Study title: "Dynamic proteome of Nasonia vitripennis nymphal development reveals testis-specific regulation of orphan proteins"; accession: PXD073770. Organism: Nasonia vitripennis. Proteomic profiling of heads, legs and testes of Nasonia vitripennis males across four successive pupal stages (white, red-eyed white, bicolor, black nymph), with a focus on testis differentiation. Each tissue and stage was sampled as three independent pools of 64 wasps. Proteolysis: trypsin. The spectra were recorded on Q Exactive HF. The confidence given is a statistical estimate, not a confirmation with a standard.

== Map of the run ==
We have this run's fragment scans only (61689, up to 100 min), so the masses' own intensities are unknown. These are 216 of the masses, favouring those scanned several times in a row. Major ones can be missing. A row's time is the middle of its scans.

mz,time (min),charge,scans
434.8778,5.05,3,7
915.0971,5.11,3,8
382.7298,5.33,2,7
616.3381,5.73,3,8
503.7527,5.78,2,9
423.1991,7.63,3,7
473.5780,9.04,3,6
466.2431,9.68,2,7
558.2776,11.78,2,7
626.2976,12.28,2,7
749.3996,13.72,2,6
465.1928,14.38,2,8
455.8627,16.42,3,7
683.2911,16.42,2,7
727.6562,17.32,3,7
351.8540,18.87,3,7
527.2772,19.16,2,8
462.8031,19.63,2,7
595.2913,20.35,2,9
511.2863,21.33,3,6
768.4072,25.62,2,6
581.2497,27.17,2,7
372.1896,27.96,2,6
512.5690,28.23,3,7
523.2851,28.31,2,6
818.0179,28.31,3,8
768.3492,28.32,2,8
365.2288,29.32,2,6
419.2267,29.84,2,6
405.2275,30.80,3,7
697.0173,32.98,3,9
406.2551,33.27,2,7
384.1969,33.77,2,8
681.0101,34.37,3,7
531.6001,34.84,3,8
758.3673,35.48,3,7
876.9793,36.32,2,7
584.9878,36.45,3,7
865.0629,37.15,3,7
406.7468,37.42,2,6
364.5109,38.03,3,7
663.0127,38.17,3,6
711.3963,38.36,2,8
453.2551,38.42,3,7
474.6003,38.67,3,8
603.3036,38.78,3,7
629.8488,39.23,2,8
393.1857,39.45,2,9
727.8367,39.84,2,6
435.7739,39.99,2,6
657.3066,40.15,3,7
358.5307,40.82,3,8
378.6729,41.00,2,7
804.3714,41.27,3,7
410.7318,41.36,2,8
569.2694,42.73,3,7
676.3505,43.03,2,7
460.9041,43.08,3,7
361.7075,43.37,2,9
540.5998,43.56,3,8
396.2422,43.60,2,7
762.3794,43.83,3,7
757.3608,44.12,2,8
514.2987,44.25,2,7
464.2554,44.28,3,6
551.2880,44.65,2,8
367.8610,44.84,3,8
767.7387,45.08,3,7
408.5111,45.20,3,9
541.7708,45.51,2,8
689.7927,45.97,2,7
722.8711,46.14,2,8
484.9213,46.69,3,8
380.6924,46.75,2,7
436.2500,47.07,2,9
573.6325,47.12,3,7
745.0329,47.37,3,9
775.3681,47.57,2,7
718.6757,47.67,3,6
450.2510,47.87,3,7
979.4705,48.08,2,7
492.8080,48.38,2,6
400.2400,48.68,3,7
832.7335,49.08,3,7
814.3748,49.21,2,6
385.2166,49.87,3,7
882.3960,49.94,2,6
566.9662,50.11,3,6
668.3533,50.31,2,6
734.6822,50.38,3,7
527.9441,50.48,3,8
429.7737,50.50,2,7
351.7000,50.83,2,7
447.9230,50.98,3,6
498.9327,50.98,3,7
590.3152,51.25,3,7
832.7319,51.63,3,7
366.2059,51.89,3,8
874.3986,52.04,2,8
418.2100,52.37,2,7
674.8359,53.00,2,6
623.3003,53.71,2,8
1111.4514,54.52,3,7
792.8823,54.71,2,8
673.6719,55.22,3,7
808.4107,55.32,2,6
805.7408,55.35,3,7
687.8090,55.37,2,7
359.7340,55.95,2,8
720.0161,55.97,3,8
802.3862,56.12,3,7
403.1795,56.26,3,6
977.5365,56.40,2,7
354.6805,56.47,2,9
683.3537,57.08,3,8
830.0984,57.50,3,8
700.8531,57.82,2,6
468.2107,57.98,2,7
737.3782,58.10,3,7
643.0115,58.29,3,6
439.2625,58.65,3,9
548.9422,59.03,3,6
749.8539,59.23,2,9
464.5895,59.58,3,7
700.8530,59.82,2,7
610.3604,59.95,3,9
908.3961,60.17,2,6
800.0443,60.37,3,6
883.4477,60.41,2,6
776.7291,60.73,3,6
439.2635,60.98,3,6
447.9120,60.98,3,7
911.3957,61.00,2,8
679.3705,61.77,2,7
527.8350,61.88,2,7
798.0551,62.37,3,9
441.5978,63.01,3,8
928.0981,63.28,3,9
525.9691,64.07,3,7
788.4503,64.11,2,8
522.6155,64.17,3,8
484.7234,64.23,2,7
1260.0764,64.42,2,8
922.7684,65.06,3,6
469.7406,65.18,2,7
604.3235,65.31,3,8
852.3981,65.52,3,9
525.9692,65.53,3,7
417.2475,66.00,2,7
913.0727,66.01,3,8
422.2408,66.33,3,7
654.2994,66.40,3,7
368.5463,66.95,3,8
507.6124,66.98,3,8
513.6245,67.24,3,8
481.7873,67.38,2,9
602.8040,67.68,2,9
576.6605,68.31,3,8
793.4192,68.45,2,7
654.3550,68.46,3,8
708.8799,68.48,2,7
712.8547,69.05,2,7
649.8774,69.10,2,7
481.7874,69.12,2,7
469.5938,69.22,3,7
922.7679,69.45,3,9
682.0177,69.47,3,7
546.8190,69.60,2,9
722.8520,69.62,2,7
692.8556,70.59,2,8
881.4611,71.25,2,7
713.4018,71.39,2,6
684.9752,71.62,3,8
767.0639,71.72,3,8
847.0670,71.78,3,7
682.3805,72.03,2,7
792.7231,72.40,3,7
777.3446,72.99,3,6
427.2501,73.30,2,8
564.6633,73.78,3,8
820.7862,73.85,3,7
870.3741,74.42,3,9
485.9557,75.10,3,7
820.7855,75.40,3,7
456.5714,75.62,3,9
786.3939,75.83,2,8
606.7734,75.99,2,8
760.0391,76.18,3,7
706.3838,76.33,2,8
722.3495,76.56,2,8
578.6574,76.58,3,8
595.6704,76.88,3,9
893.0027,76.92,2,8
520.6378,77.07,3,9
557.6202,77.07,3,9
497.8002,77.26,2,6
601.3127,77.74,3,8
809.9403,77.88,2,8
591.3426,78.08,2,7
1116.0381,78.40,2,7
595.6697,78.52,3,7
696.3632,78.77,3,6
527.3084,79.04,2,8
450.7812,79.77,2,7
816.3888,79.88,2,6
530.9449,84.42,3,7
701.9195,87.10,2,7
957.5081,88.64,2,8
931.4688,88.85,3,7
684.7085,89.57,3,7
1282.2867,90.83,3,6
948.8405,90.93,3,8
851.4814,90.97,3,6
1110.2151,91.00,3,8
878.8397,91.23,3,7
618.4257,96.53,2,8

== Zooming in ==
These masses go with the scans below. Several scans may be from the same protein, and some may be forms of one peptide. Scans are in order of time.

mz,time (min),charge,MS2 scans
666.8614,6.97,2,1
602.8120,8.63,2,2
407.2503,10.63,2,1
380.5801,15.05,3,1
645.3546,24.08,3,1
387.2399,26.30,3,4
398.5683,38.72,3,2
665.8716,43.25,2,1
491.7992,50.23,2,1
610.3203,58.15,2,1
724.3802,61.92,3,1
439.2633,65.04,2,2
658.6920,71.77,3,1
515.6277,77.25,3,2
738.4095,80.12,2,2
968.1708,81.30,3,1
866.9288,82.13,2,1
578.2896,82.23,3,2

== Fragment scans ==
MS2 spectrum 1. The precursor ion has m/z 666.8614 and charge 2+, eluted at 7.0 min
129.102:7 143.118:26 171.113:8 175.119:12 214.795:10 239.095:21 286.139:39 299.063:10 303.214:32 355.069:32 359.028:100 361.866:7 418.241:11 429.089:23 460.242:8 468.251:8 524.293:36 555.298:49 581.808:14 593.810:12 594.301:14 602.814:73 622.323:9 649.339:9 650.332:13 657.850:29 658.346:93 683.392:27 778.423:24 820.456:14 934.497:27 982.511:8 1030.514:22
ID: GIDINHKHDRK
Probability correct: 99%
Source protein: Large ribosomal subunit protein eL18 (103315334, A0A7M7H1R7)
Ions assigned: 658.346 is precursor-17^2+, 555.298 is y4, 286.139 is b3, 524.293 is y8^2+, 303.214 is y2, 657.850 is precursor-18^2+, 934.497 is y7, 683.392 is y5, 143.118 is a2, 778.423 is b7, 1030.514 is b9, 820.456 is y6, 581.808 is y9^2+, 650.332 is b6, 593.810 is b10^2+, 418.241 is y3, 171.113 is b2, 129.102 is y1-18

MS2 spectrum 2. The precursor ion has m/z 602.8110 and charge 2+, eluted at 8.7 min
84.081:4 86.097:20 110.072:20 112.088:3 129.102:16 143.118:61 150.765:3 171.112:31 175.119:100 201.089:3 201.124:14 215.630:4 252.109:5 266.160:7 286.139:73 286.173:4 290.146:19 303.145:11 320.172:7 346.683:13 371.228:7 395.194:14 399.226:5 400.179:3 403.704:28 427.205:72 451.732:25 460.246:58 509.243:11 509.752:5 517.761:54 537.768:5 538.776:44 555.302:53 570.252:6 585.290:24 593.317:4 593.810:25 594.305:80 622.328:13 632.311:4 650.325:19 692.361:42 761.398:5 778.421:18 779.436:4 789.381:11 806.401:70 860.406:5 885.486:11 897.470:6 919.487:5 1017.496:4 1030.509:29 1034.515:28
Relative to scan 1, this peptide measures about 128.10 Da lighter. Recurring here: that scan's b2, b3, b6, b7 and b9. Shifted by that mass: scan 1's y2 to 175.119 (y1 here), y3 to 290.146 (y2 here), y4 to 427.205 (y3 here), y5 to 555.302 (y4 here), y6 to 692.361 (y5 here).
ID: GIDINHKHDR
Probability correct: 99%
Source protein: Large ribosomal subunit protein eL18 (103315334, A0A7M7H1R7)
Ions assigned: 175.119 is y1, 594.305 is precursor-17^2+, 286.139 is b3, 427.205 is y3, 806.401 is y6, 143.118 is a2, 460.246 is y7^2+, 517.761 is y8^2+, 555.302 is y4, 692.361 is y5, 171.112 is b2, 1030.509 is b9, 1034.515 is y8, 403.704 is y6^2+, 451.732 is y7-17^2+, 593.810 is precursor-18^2+, 86.097 is immonium L/I, 110.072 is immonium H, 650.325 is b6, 290.146 is y2, 778.421 is b7, 395.194 is y6-17^2+, 622.328 is a6, 346.683 is y5^2+, 789.381 is y6-17, 509.243 is y8-17^2+, 371.228 is a4, 266.160 is internal-HK, 897.470 is b8-18, 252.109 is internal-NH, 761.398 is b7-17, 399.226 is b4, 919.487 is y7, 632.311 is b6-18, 84.081 is immonium K-17, 1017.496 is y8-17, 112.088 is immonium R-17

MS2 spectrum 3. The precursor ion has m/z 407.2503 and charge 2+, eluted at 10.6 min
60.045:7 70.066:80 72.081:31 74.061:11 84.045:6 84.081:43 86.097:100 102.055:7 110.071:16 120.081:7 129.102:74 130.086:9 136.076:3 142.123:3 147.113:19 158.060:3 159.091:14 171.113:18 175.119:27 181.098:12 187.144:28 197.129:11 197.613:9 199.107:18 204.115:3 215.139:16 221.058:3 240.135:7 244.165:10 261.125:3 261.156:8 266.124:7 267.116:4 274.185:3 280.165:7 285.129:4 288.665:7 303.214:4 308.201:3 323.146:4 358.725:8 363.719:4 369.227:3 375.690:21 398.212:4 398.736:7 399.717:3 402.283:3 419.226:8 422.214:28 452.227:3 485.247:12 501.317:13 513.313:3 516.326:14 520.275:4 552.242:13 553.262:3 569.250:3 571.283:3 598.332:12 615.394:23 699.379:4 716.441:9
ID: PTVNVKR
Probability correct: 99%
Source protein: Phenylalanine--tRNA ligase beta subunit (A0A7M6UUY0)
Ions assigned: 70.066 is immonium P, 84.081 is immonium K-17, 72.081 is immonium V, 175.119 is y1, 615.394 is y5, 171.113 is a2, 199.107 is b2, 516.326 is y4, 181.098 is b2-18, 74.061 is immonium T, 716.441 is y6, 358.725 is y6^2+, 398.736 is precursor-17^2+, 280.165 is b3-18, 303.214 is y2, 308.201 is y5^2+, 402.283 is y3

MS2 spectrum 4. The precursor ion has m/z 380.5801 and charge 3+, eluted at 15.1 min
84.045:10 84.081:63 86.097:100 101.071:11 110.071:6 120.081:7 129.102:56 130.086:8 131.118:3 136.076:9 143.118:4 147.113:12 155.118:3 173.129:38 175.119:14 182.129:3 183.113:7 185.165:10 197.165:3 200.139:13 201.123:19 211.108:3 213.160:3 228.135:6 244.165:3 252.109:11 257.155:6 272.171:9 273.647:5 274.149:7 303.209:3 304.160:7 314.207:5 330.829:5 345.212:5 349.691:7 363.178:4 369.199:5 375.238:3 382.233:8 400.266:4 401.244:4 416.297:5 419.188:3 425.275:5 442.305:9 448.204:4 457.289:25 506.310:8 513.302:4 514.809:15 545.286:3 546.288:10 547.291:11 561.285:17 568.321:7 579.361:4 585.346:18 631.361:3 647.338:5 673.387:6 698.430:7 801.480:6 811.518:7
ID: KTVLIQGPRK
Probability correct: 99%
Source protein: Large ribosomal subunit protein eL18 (103315334, A0A7M7H1R7)
Ions assigned: 86.097 is immonium L/I, 84.081 is immonium K-17, 129.102 is y1-18, 457.289 is y4, 585.346 is y5, 147.113 is y1, 101.071 is immonium Q, 84.045 is immonium Q-17, 442.305 is b4, 130.086 is y1-17, 506.310 is y9^2+, 811.518 is y7, 698.430 is y6, 568.321 is y5-17, 314.207 is internal-TVL, 425.275 is b4-17, 400.266 is y3, 303.209 is y2

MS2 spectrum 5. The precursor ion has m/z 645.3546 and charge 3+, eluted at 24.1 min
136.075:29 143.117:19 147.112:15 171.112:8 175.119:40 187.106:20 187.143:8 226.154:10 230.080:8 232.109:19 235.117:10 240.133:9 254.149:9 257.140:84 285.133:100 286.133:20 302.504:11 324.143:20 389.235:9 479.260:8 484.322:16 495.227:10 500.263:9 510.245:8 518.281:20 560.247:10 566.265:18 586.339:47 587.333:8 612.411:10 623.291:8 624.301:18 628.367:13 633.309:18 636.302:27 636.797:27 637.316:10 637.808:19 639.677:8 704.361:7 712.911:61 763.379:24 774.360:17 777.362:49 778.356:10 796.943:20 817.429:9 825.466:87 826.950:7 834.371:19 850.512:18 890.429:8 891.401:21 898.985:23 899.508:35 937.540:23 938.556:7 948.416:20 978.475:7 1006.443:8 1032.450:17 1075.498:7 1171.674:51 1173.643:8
ID: HFGPAPGVPHSHTKPLVR
Probability correct: 99%
Source protein: Large ribosomal subunit protein eL18 (103315334, A0A7M7H1R7)
Ions assigned: 285.133 is b2, 825.466 is y16^2+, 257.140 is a2, 712.911 is y13^2+, 1171.674 is y10, 586.339 is y10^2+, 175.119 is y1, 763.379 is b8, 898.985 is y17^2+, 937.540 is y8, 796.943 is y15^2+, 324.143 is b3-18, 850.512 is y7, 484.322 is y4, 612.411 is y5, 226.154 is internal-KP, 235.117 is internal-PH, 254.149 is internal-PGV, 510.245 is b5, 639.677 is precursor-17^3+
Probable second peptide in the scan: GLGGGGGGPGGGGGYGR (2+, m/z 645.30): 171.112 is b2, 566.265 is y6, 623.291 is y7, 777.362 is y9, 891.401 is y11

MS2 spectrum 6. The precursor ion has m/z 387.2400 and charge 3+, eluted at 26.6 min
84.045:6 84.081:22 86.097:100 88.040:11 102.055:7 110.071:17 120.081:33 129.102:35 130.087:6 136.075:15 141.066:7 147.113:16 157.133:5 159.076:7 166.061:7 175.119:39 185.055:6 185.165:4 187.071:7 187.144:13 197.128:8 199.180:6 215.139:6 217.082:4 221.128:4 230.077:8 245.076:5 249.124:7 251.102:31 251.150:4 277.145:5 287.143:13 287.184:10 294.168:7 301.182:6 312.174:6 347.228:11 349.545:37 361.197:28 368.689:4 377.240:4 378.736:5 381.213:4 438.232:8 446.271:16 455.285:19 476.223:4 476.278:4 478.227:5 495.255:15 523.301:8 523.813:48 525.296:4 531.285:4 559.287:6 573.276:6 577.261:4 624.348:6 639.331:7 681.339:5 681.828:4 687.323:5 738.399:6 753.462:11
ID: IHRPPISLAR
Probability correct: 99%
Source protein: Large ribosomal subunit protein eL18 (103315334, A0A7M7H1R7)
Ions assigned: 86.097 is immonium L/I, 523.813 is y9^2+, 175.119 is y1, 349.545 is y9^3+, 455.285 is y8^2+, 110.071 is immonium H, 446.271 is y4, 753.462 is y7, 301.182 is b5^2+, 251.150 is b2

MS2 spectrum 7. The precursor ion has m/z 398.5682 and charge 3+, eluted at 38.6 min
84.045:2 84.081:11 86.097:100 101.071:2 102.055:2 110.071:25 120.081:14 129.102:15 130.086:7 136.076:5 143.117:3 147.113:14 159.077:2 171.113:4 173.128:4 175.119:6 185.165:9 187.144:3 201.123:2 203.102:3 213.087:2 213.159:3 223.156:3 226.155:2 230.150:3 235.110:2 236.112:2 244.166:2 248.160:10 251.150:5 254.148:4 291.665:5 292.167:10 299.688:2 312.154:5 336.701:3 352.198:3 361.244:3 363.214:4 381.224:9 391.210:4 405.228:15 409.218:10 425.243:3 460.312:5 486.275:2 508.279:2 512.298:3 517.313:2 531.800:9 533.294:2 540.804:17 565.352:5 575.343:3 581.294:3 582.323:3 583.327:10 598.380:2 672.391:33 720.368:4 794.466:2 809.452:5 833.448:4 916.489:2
ID: IGTLHPDVLTK
Probability correct: 99%
Source protein: Phenylalanine--tRNA ligase beta subunit (A0A7M6UUY0)
Ions assigned: 86.097 is immonium L/I, 672.391 is y6, 110.071 is immonium H, 540.804 is y10^2+, 129.102 is y1-18, 405.228 is y7^2+, 147.113 is y1, 84.081 is immonium K-17, 248.160 is y2, 409.218 is internal-GTLH, 531.800 is y10-18^2+, 185.165 is internal-VL-28, 130.086 is y1-17, 460.312 is y4, 251.150 is internal-LH, 312.154 is internal-PDV, 809.452 is y7, 833.448 is b8, 254.148 is b3-18, 171.113 is b2, 143.117 is a2, 361.244 is y3, 213.159 is internal-VL, 352.198 is internal-TLH, 575.343 is y5, 512.298 is y9^2+, 336.701 is y6^2+, 230.150 is y2-18, 223.156 is internal-LH-28, 213.087 is internal-PD, 244.166 is a3, 159.077 is internal-GT

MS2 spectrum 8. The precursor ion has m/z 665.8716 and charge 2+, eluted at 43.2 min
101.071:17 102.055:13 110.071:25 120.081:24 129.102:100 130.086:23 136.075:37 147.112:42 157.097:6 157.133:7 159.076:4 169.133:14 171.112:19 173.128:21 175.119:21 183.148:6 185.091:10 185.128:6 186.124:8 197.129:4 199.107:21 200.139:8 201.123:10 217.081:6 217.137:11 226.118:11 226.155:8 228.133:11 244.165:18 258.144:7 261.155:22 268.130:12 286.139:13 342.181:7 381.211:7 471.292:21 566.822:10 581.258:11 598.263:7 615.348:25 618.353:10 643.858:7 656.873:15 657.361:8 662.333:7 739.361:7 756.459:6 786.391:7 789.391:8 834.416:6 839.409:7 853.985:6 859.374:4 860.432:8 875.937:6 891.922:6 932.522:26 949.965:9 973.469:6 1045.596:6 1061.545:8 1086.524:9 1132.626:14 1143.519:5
ID: TPSIGKEFPLNK
Probability correct: 99%
Source protein: Phenylalanine--tRNA ligase beta subunit (A0A7M6UUY0)
Ions assigned: 129.102 is y1-18, 147.112 is y1, 932.522 is y8, 615.348 is y11^2+, 120.081 is immonium F, 130.086 is y1-17, 261.155 is y2, 199.107 is b2, 471.292 is y4, 171.112 is a2, 656.873 is precursor-18^2+, 1132.626 is y10, 286.139 is b3, 102.055 is immonium E, 268.130 is b3-18, 566.822 is y10^2+, 618.353 is y5, 657.361 is precursor-17^2+, 381.211 is b4-18, 258.144 is a3, 1045.596 is y9

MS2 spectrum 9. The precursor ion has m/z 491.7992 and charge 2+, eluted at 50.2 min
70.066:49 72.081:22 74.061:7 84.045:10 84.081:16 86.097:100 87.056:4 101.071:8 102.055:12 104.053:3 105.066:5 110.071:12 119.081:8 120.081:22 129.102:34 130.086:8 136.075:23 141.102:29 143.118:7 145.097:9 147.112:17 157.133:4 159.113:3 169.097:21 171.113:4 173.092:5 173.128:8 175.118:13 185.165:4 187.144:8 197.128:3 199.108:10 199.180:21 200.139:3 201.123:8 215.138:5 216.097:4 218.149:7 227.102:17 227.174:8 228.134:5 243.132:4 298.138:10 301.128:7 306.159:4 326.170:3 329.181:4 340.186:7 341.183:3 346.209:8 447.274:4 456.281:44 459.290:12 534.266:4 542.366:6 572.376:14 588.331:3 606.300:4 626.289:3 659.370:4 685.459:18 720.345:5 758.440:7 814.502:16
ID: APELLLQAK
Probability correct: 99%
Source protein: Cyclin-dependent kinase 10 (100113820, A0A7M6UV16)
Ions assigned: 86.097 is immonium L/I, 70.066 is immonium P, 456.281 is y8^2+, 129.102 is y1-18, 141.102 is a2, 199.180 is internal-LL-28, 169.097 is b2, 685.459 is y6, 227.102 is internal-PE, 147.112 is y1, 84.081 is immonium K-17, 814.502 is y7, 572.376 is y5, 102.055 is immonium E, 459.290 is y4, 298.138 is b3, 199.108 is internal-PE-28, 84.045 is immonium E-18, 130.086 is y1-17, 101.071 is immonium Q, 227.174 is internal-LL, 201.123 is y2-17, 346.209 is y3, 340.186 is internal-PEL, 218.149 is y2, 215.138 is internal-EL-28, 447.274 is y8-18^2+, 243.132 is internal-EL, 329.181 is y3-17, 200.139 is y2-18

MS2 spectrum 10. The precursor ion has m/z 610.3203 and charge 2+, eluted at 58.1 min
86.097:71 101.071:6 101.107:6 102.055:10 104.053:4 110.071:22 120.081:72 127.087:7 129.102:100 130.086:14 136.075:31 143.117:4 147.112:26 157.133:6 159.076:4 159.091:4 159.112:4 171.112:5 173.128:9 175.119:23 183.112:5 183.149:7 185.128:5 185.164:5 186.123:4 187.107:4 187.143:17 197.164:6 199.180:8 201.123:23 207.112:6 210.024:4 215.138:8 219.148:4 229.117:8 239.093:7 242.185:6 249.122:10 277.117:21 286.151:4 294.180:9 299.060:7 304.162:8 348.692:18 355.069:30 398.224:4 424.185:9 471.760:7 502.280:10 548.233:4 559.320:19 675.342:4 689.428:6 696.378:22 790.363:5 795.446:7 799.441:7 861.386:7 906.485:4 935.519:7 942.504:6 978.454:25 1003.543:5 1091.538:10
ID: FEFVHGVLDR selected as M+1
Probability correct: 99%
Source protein: Phenylalanine--tRNA ligase beta subunit (A0A7M6UUY0)
Ions assigned: 120.081 is immonium F, 86.097 is immonium L/I, 175.119 is y1, 696.378 is y6, 110.071 is immonium H, 277.117 is b2, 559.320 is y5, 348.692 is y6^2+, 249.122 is a2, 102.055 is immonium E, 424.185 is b3, 795.446 is y7, 471.760 is y8^2+, 942.504 is y8, 398.224 is y7^2+

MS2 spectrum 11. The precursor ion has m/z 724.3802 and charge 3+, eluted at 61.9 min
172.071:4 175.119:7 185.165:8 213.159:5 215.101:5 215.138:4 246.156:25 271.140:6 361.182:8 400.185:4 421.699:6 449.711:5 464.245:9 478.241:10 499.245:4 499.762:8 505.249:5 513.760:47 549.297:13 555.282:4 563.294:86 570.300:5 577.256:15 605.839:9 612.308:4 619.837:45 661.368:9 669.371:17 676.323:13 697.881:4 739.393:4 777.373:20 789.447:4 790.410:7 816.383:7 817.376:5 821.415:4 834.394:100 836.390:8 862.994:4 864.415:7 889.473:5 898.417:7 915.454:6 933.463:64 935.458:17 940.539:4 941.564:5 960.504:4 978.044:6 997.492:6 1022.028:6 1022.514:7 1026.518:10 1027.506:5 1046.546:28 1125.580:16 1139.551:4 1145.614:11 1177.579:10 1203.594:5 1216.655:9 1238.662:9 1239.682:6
ID: KPGRENC[Carbamidomethyl]IAVIVGTVTDDAR
Probability correct: 99%
Source protein: Large ribosomal subunit protein eL18 (103315334, A0A7M7H1R7)
Ions assigned: 834.394 is y8, 563.294 is b10^2+, 933.463 is y9, 513.760 is b9^2+, 619.837 is b11^2+, 1046.546 is y10, 246.156 is y2, 777.373 is y7, 669.371 is b12^2+, 1125.580 is b10, 577.256 is y5, 676.323 is y6, 1145.614 is y11, 1026.518 is b9, 478.241 is b8^2+, 1216.655 is y12, 1238.662 is b11, 185.165 is internal-VI-28, 361.182 is y3, 816.383 is y8-18, 175.119 is y1, 915.454 is y9-18, 421.699 is b7^2+, 505.249 is b9-17^2+, 213.159 is internal-VI, 739.393 is b14-18^2+, 697.881 is b13^2+

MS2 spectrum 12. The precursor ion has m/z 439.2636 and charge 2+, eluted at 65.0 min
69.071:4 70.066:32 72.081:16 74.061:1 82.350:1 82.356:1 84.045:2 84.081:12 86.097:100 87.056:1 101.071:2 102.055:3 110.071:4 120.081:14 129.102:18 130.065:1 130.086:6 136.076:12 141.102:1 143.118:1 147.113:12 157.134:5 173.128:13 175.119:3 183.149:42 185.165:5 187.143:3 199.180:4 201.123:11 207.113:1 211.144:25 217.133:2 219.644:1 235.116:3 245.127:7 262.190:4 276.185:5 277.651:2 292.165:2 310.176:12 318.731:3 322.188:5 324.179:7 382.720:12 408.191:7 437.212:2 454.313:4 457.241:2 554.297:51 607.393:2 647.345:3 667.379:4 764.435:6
ID: IPIPFYK
Probability correct: 99%
Source protein: Phenylalanine--tRNA ligase beta subunit (A0A7M6UUY0)
Ions assigned: 86.097 is immonium L/I, 554.297 is y4, 183.149 is a2, 70.066 is immonium P, 211.144 is b2, 129.102 is y1-18, 120.081 is immonium F, 310.176 is y2, 147.113 is y1, 382.720 is y6^2+, 84.081 is immonium K-17, 136.076 is immonium Y, 245.127 is internal-PF, 408.191 is internal-PFY, 130.086 is y1-17, 764.435 is y6, 667.379 is y5, 217.133 is internal-PF-28, 277.651 is y4^2+, 457.241 is y3, 292.165 is y2-18

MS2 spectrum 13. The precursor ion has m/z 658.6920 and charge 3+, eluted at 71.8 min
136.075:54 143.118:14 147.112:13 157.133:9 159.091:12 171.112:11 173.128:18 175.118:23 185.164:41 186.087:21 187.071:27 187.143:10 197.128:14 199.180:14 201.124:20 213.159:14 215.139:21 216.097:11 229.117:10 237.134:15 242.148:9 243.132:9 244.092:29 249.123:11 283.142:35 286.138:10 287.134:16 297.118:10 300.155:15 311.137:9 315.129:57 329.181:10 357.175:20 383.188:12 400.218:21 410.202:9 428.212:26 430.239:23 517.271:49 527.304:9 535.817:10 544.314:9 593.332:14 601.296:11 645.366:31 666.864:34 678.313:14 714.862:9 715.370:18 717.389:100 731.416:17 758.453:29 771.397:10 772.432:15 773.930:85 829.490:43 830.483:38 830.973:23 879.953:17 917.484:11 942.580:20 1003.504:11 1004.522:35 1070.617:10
ID: AGGEIITFDQLALKSPTGR
Probability correct: 99%
Source protein: Large ribosomal subunit protein eL18 (103315334, A0A7M7H1R7)
Ions assigned: 717.389 is y13^2+, 773.930 is y14^2+, 315.129 is b4, 517.271 is y5, 829.490 is y8, 830.483 is y15^2+, 666.864 is y12^2+, 645.366 is y6, 244.092 is internal-DQ, 758.453 is y7, 187.071 is internal-GE, 428.212 is b5, 430.239 is y4, 175.118 is y1, 400.218 is a5, 215.139 is internal-IT, 186.087 is b3, 357.175 is internal-DQL, 942.580 is y9, 287.134 is a4, 300.155 is internal-GEI, 593.332 is y11^2+, 197.128 is internal-IT-18, 249.123 is internal-TF, 216.097 is internal-DQ-28, 535.817 is y10^2+, 1070.617 is y10, 187.143 is internal-IT-28, 771.397 is b8-18, 297.118 is b4-18, 286.138 is internal-SPT, 242.148 is internal-QL, 527.304 is y10-17^2+, 243.132 is internal-EI, 410.202 is b5-18

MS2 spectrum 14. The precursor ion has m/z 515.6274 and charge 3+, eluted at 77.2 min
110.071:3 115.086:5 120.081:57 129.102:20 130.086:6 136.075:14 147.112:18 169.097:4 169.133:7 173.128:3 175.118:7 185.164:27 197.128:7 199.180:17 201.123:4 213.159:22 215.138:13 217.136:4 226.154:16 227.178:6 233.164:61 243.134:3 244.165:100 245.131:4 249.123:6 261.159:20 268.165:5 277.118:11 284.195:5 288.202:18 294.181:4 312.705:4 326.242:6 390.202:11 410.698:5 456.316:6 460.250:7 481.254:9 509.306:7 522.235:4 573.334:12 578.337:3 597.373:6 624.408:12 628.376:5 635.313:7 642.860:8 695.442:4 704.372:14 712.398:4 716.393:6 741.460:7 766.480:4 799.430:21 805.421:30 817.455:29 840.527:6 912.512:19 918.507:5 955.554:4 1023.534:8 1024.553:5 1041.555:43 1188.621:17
ID: LFEISDVILRDPK
Probability correct: 99%
Source protein: Phenylalanine--tRNA ligase beta subunit (A0A7M6UUY0)
Ions assigned: 244.165 is y2, 233.164 is a2, 120.081 is immonium F, 261.159 is b2, 129.102 is y1-18, 147.112 is y1, 226.154 is y2-18, 390.202 is b3, 642.860 is y11^2+, 741.460 is y6, 326.242 is internal-VIL, 130.086 is y1-17, 840.527 is y7, 716.393 is y12^2+, 628.376 is y5, 955.554 is y8, 578.337 is y10^2+

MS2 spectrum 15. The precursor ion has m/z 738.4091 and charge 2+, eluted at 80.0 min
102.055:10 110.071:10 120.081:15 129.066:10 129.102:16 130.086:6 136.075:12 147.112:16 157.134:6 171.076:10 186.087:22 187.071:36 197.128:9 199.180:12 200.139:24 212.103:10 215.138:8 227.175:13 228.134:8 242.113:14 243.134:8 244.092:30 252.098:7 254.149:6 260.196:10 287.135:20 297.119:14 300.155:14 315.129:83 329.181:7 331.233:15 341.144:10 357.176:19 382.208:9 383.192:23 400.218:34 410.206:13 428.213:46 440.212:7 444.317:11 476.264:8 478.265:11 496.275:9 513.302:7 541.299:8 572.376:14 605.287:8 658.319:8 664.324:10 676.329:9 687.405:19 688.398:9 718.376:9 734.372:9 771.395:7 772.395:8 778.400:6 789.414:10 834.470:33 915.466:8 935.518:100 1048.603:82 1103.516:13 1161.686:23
Against scan 13, this peptide measures about 498.25 Da lighter. Shared peaks include scan 13's b3, b4 and b5. Moved by the same mass: scan 13's y6 to 147.112 (y1 here), y7 to 260.196 (y2 here), y8 to 331.233 (y3 here), y10 to 572.376 (y5 here).
ID: AGGEIITFDQLALK
Probability correct: 99%
Source protein: Large ribosomal subunit protein eL18 (103315334, A0A7M7H1R7)
Ions assigned: 935.518 is y8, 315.129 is b4, 1048.603 is y9, 428.213 is b5, 187.071 is internal-GE, 400.218 is a5, 834.470 is y7, 244.092 is internal-DQ, 1161.686 is y10, 186.087 is b3, 287.135 is a4, 687.405 is y6, 357.176 is internal-DQL, 129.102 is y1-18, 147.112 is y1, 331.233 is y3, 120.081 is immonium F, 572.376 is y5, 297.119 is b4-18, 300.155 is internal-GEI, 410.206 is b5-18, 227.175 is internal-II, 199.180 is internal-II-28, 444.317 is y4, 102.055 is immonium E, 789.414 is b8, 129.066 is b2, 260.196 is y2, 197.128 is internal-IT-18, 215.138 is internal-IT, 243.134 is internal-EI, 541.299 is b6, 513.302 is a6, 771.395 is b8-18, 130.086 is y1-17

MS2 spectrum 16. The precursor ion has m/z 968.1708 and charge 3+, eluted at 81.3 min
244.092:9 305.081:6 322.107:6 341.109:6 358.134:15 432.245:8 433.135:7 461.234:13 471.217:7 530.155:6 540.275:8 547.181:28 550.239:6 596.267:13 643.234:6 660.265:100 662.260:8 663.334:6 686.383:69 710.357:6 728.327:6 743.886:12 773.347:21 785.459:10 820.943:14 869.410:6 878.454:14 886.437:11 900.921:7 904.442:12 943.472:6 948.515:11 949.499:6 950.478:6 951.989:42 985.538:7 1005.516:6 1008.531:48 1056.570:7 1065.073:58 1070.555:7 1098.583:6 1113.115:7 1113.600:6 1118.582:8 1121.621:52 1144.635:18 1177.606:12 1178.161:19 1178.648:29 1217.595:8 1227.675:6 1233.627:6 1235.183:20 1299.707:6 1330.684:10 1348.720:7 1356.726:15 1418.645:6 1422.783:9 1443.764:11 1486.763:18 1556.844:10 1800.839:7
ID: none found

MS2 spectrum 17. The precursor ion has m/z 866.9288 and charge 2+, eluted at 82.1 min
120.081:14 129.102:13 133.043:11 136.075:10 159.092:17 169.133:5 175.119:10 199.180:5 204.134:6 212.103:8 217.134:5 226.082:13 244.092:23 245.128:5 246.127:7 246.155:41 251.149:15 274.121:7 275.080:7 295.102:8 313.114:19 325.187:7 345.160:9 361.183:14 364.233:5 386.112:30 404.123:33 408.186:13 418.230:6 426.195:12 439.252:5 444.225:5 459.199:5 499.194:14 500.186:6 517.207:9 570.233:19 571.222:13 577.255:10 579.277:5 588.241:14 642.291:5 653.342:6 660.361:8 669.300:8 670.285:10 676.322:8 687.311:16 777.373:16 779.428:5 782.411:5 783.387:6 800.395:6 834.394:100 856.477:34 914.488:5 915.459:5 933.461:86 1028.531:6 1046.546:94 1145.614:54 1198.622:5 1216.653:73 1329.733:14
Relative to scan 11, this peptide measures about 438.28 Da lighter. Shared peaks include that scan's y5, y6, y7, y8, y9, y10, y11 and y12. Moved by the same mass: that scan's b9 to 588.241 (b5 here), b10 to 687.311 (b6 here), b11 to 800.395 (b7 here).
ID: ENC[Carbamidomethyl]IAVIVGTVTDDAR
Probability correct: 99%
Source protein: Large ribosomal subunit protein eL18 (103315334, A0A7M7H1R7)
Ions assigned: 834.394 is y8, 1046.546 is y10, 933.461 is y9, 1216.653 is y12, 1145.614 is y11, 246.155 is y2, 404.123 is b3, 386.112 is b3-18, 244.092 is b2, 570.233 is b5-18, 687.311 is b6, 777.373 is y7, 588.241 is b5, 499.194 is b4-18, 361.183 is y3, 1329.733 is y13, 571.222 is b5-17, 226.082 is b2-18, 133.043 is immonium C(cam), 577.255 is y5, 175.119 is y1, 670.285 is b6-17, 345.160 is internal-C[Carbamidomethyl]IA, 517.207 is b4, 676.322 is y6, 669.300 is b6-18, 275.080 is internal-NC[Carbamidomethyl], 274.121 is internal-C[Carbamidomethyl]I, 246.127 is internal-C[Carbamidomethyl]I-28, 800.395 is b7, 1028.531 is y10-18, 444.225 is internal-C[Carbamidomethyl]IAV, 459.199 is internal-NC[Carbamidomethyl]IA, 915.459 is y9-18

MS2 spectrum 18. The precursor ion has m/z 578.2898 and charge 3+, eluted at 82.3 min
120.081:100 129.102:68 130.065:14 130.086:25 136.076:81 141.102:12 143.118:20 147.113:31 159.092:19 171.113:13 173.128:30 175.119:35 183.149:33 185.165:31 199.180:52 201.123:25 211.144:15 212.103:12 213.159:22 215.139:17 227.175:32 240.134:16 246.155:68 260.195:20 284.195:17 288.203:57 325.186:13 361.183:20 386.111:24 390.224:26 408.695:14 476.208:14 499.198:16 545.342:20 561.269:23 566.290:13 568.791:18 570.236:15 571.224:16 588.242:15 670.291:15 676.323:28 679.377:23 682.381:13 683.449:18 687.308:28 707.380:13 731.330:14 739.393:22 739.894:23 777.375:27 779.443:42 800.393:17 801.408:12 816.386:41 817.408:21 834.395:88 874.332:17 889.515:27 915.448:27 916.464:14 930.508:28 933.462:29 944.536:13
The same neutral mass as scan 17, at another charge and at about the same time. The peaks in common include scan 17's b7, y1, y2, y3, y6, y7, y8 and y9.
ID: ENC[Carbamidomethyl]IAVIVGTVTDDAR
Probability correct: 99%
Source protein: Large ribosomal subunit protein eL18 (103315334, A0A7M7H1R7)
Ions assigned: 834.395 is y8, 246.155 is y2, 816.386 is y8-18, 175.119 is y1, 933.462 is y9, 687.308 is b6, 676.323 is y6, 777.375 is y7, 915.448 is y9-18, 386.111 is b3-18, 361.183 is y3, 284.195 is internal-IAV, 800.393 is b7, 499.198 is b4-18, 571.224 is b5-17, 570.236 is b5-18, 670.291 is b6-17, 588.242 is b5, 476.208 is y4, 408.695 is y8-18^2+

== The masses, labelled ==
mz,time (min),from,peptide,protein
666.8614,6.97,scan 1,GIDINHKHDRK,Large ribosomal subunit protein eL18 (A0A7M7H1R7)
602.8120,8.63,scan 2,GIDINHKHDR,Large ribosomal subunit protein eL18 (A0A7M7H1R7)
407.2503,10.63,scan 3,PTVNVKR,Phenylalanine--tRNA ligase beta subunit (A0A7M6UUY0)
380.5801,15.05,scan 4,KTVLIQGPRK,Large ribosomal subunit protein eL18 (A0A7M7H1R7)
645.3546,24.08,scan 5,HFGPAPGVPHSHTKPLVR,Large ribosomal subunit protein eL18 (A0A7M7H1R7)
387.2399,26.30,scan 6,IHRPPISLAR,Large ribosomal subunit protein eL18 (A0A7M7H1R7)
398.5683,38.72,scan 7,IGTLHPDVLTK,Phenylalanine--tRNA ligase beta subunit (A0A7M6UUY0)
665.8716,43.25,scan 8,TPSIGKEFPLNK,Phenylalanine--tRNA ligase beta subunit (A0A7M6UUY0)
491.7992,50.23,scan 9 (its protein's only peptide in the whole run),APELLLQAK,Cyclin-dependent kinase 10 (A0A7M6UV16) (rests on one peptide)
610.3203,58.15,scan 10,FEFVHGVLDR selected as M+1,Phenylalanine--tRNA ligase beta subunit (A0A7M6UUY0)
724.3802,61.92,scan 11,KPGRENC[Carbamidomethyl]IAVIVGTVTDDAR,Large ribosomal subunit protein eL18 (A0A7M7H1R7)
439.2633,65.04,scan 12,IPIPFYK,Phenylalanine--tRNA ligase beta subunit (A0A7M6UUY0)
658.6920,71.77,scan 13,AGGEIITFDQLALKSPTGR,Large ribosomal subunit protein eL18 (A0A7M7H1R7)
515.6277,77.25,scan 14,LFEISDVILRDPK,Phenylalanine--tRNA ligase beta subunit (A0A7M6UUY0)
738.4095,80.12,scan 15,AGGEIITFDQLALK,Large ribosomal subunit protein eL18 (A0A7M7H1R7)
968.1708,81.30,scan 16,unknown,-
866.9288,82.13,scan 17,ENC[Carbamidomethyl]IAVIVGTVTDDAR,Large ribosomal subunit protein eL18 (A0A7M7H1R7)
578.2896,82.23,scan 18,ENC[Carbamidomethyl]IAVIVGTVTDDAR,Large ribosomal subunit protein eL18 (A0A7M7H1R7)

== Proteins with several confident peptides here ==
- Scans 1, 2, 4, 5, 6, 11, 13, 15, 17 and 18: 9 peptides of Large ribosomal subunit protein eL18 (103315334, A0A7M7H1R7). These scans cover residues 2-12, 56-65, 72-91, 116-144 and 151-168 of its 188 residues.
- Scans 3, 7, 8, 10, 12 and 14: 6 peptides of Phenylalanine--tRNA ligase beta subunit (A0A7M6UUY0). These scans cover residues 2-8, 91-97, 382-393, 472-484, 506-515 and 561-571 of its 589 residues.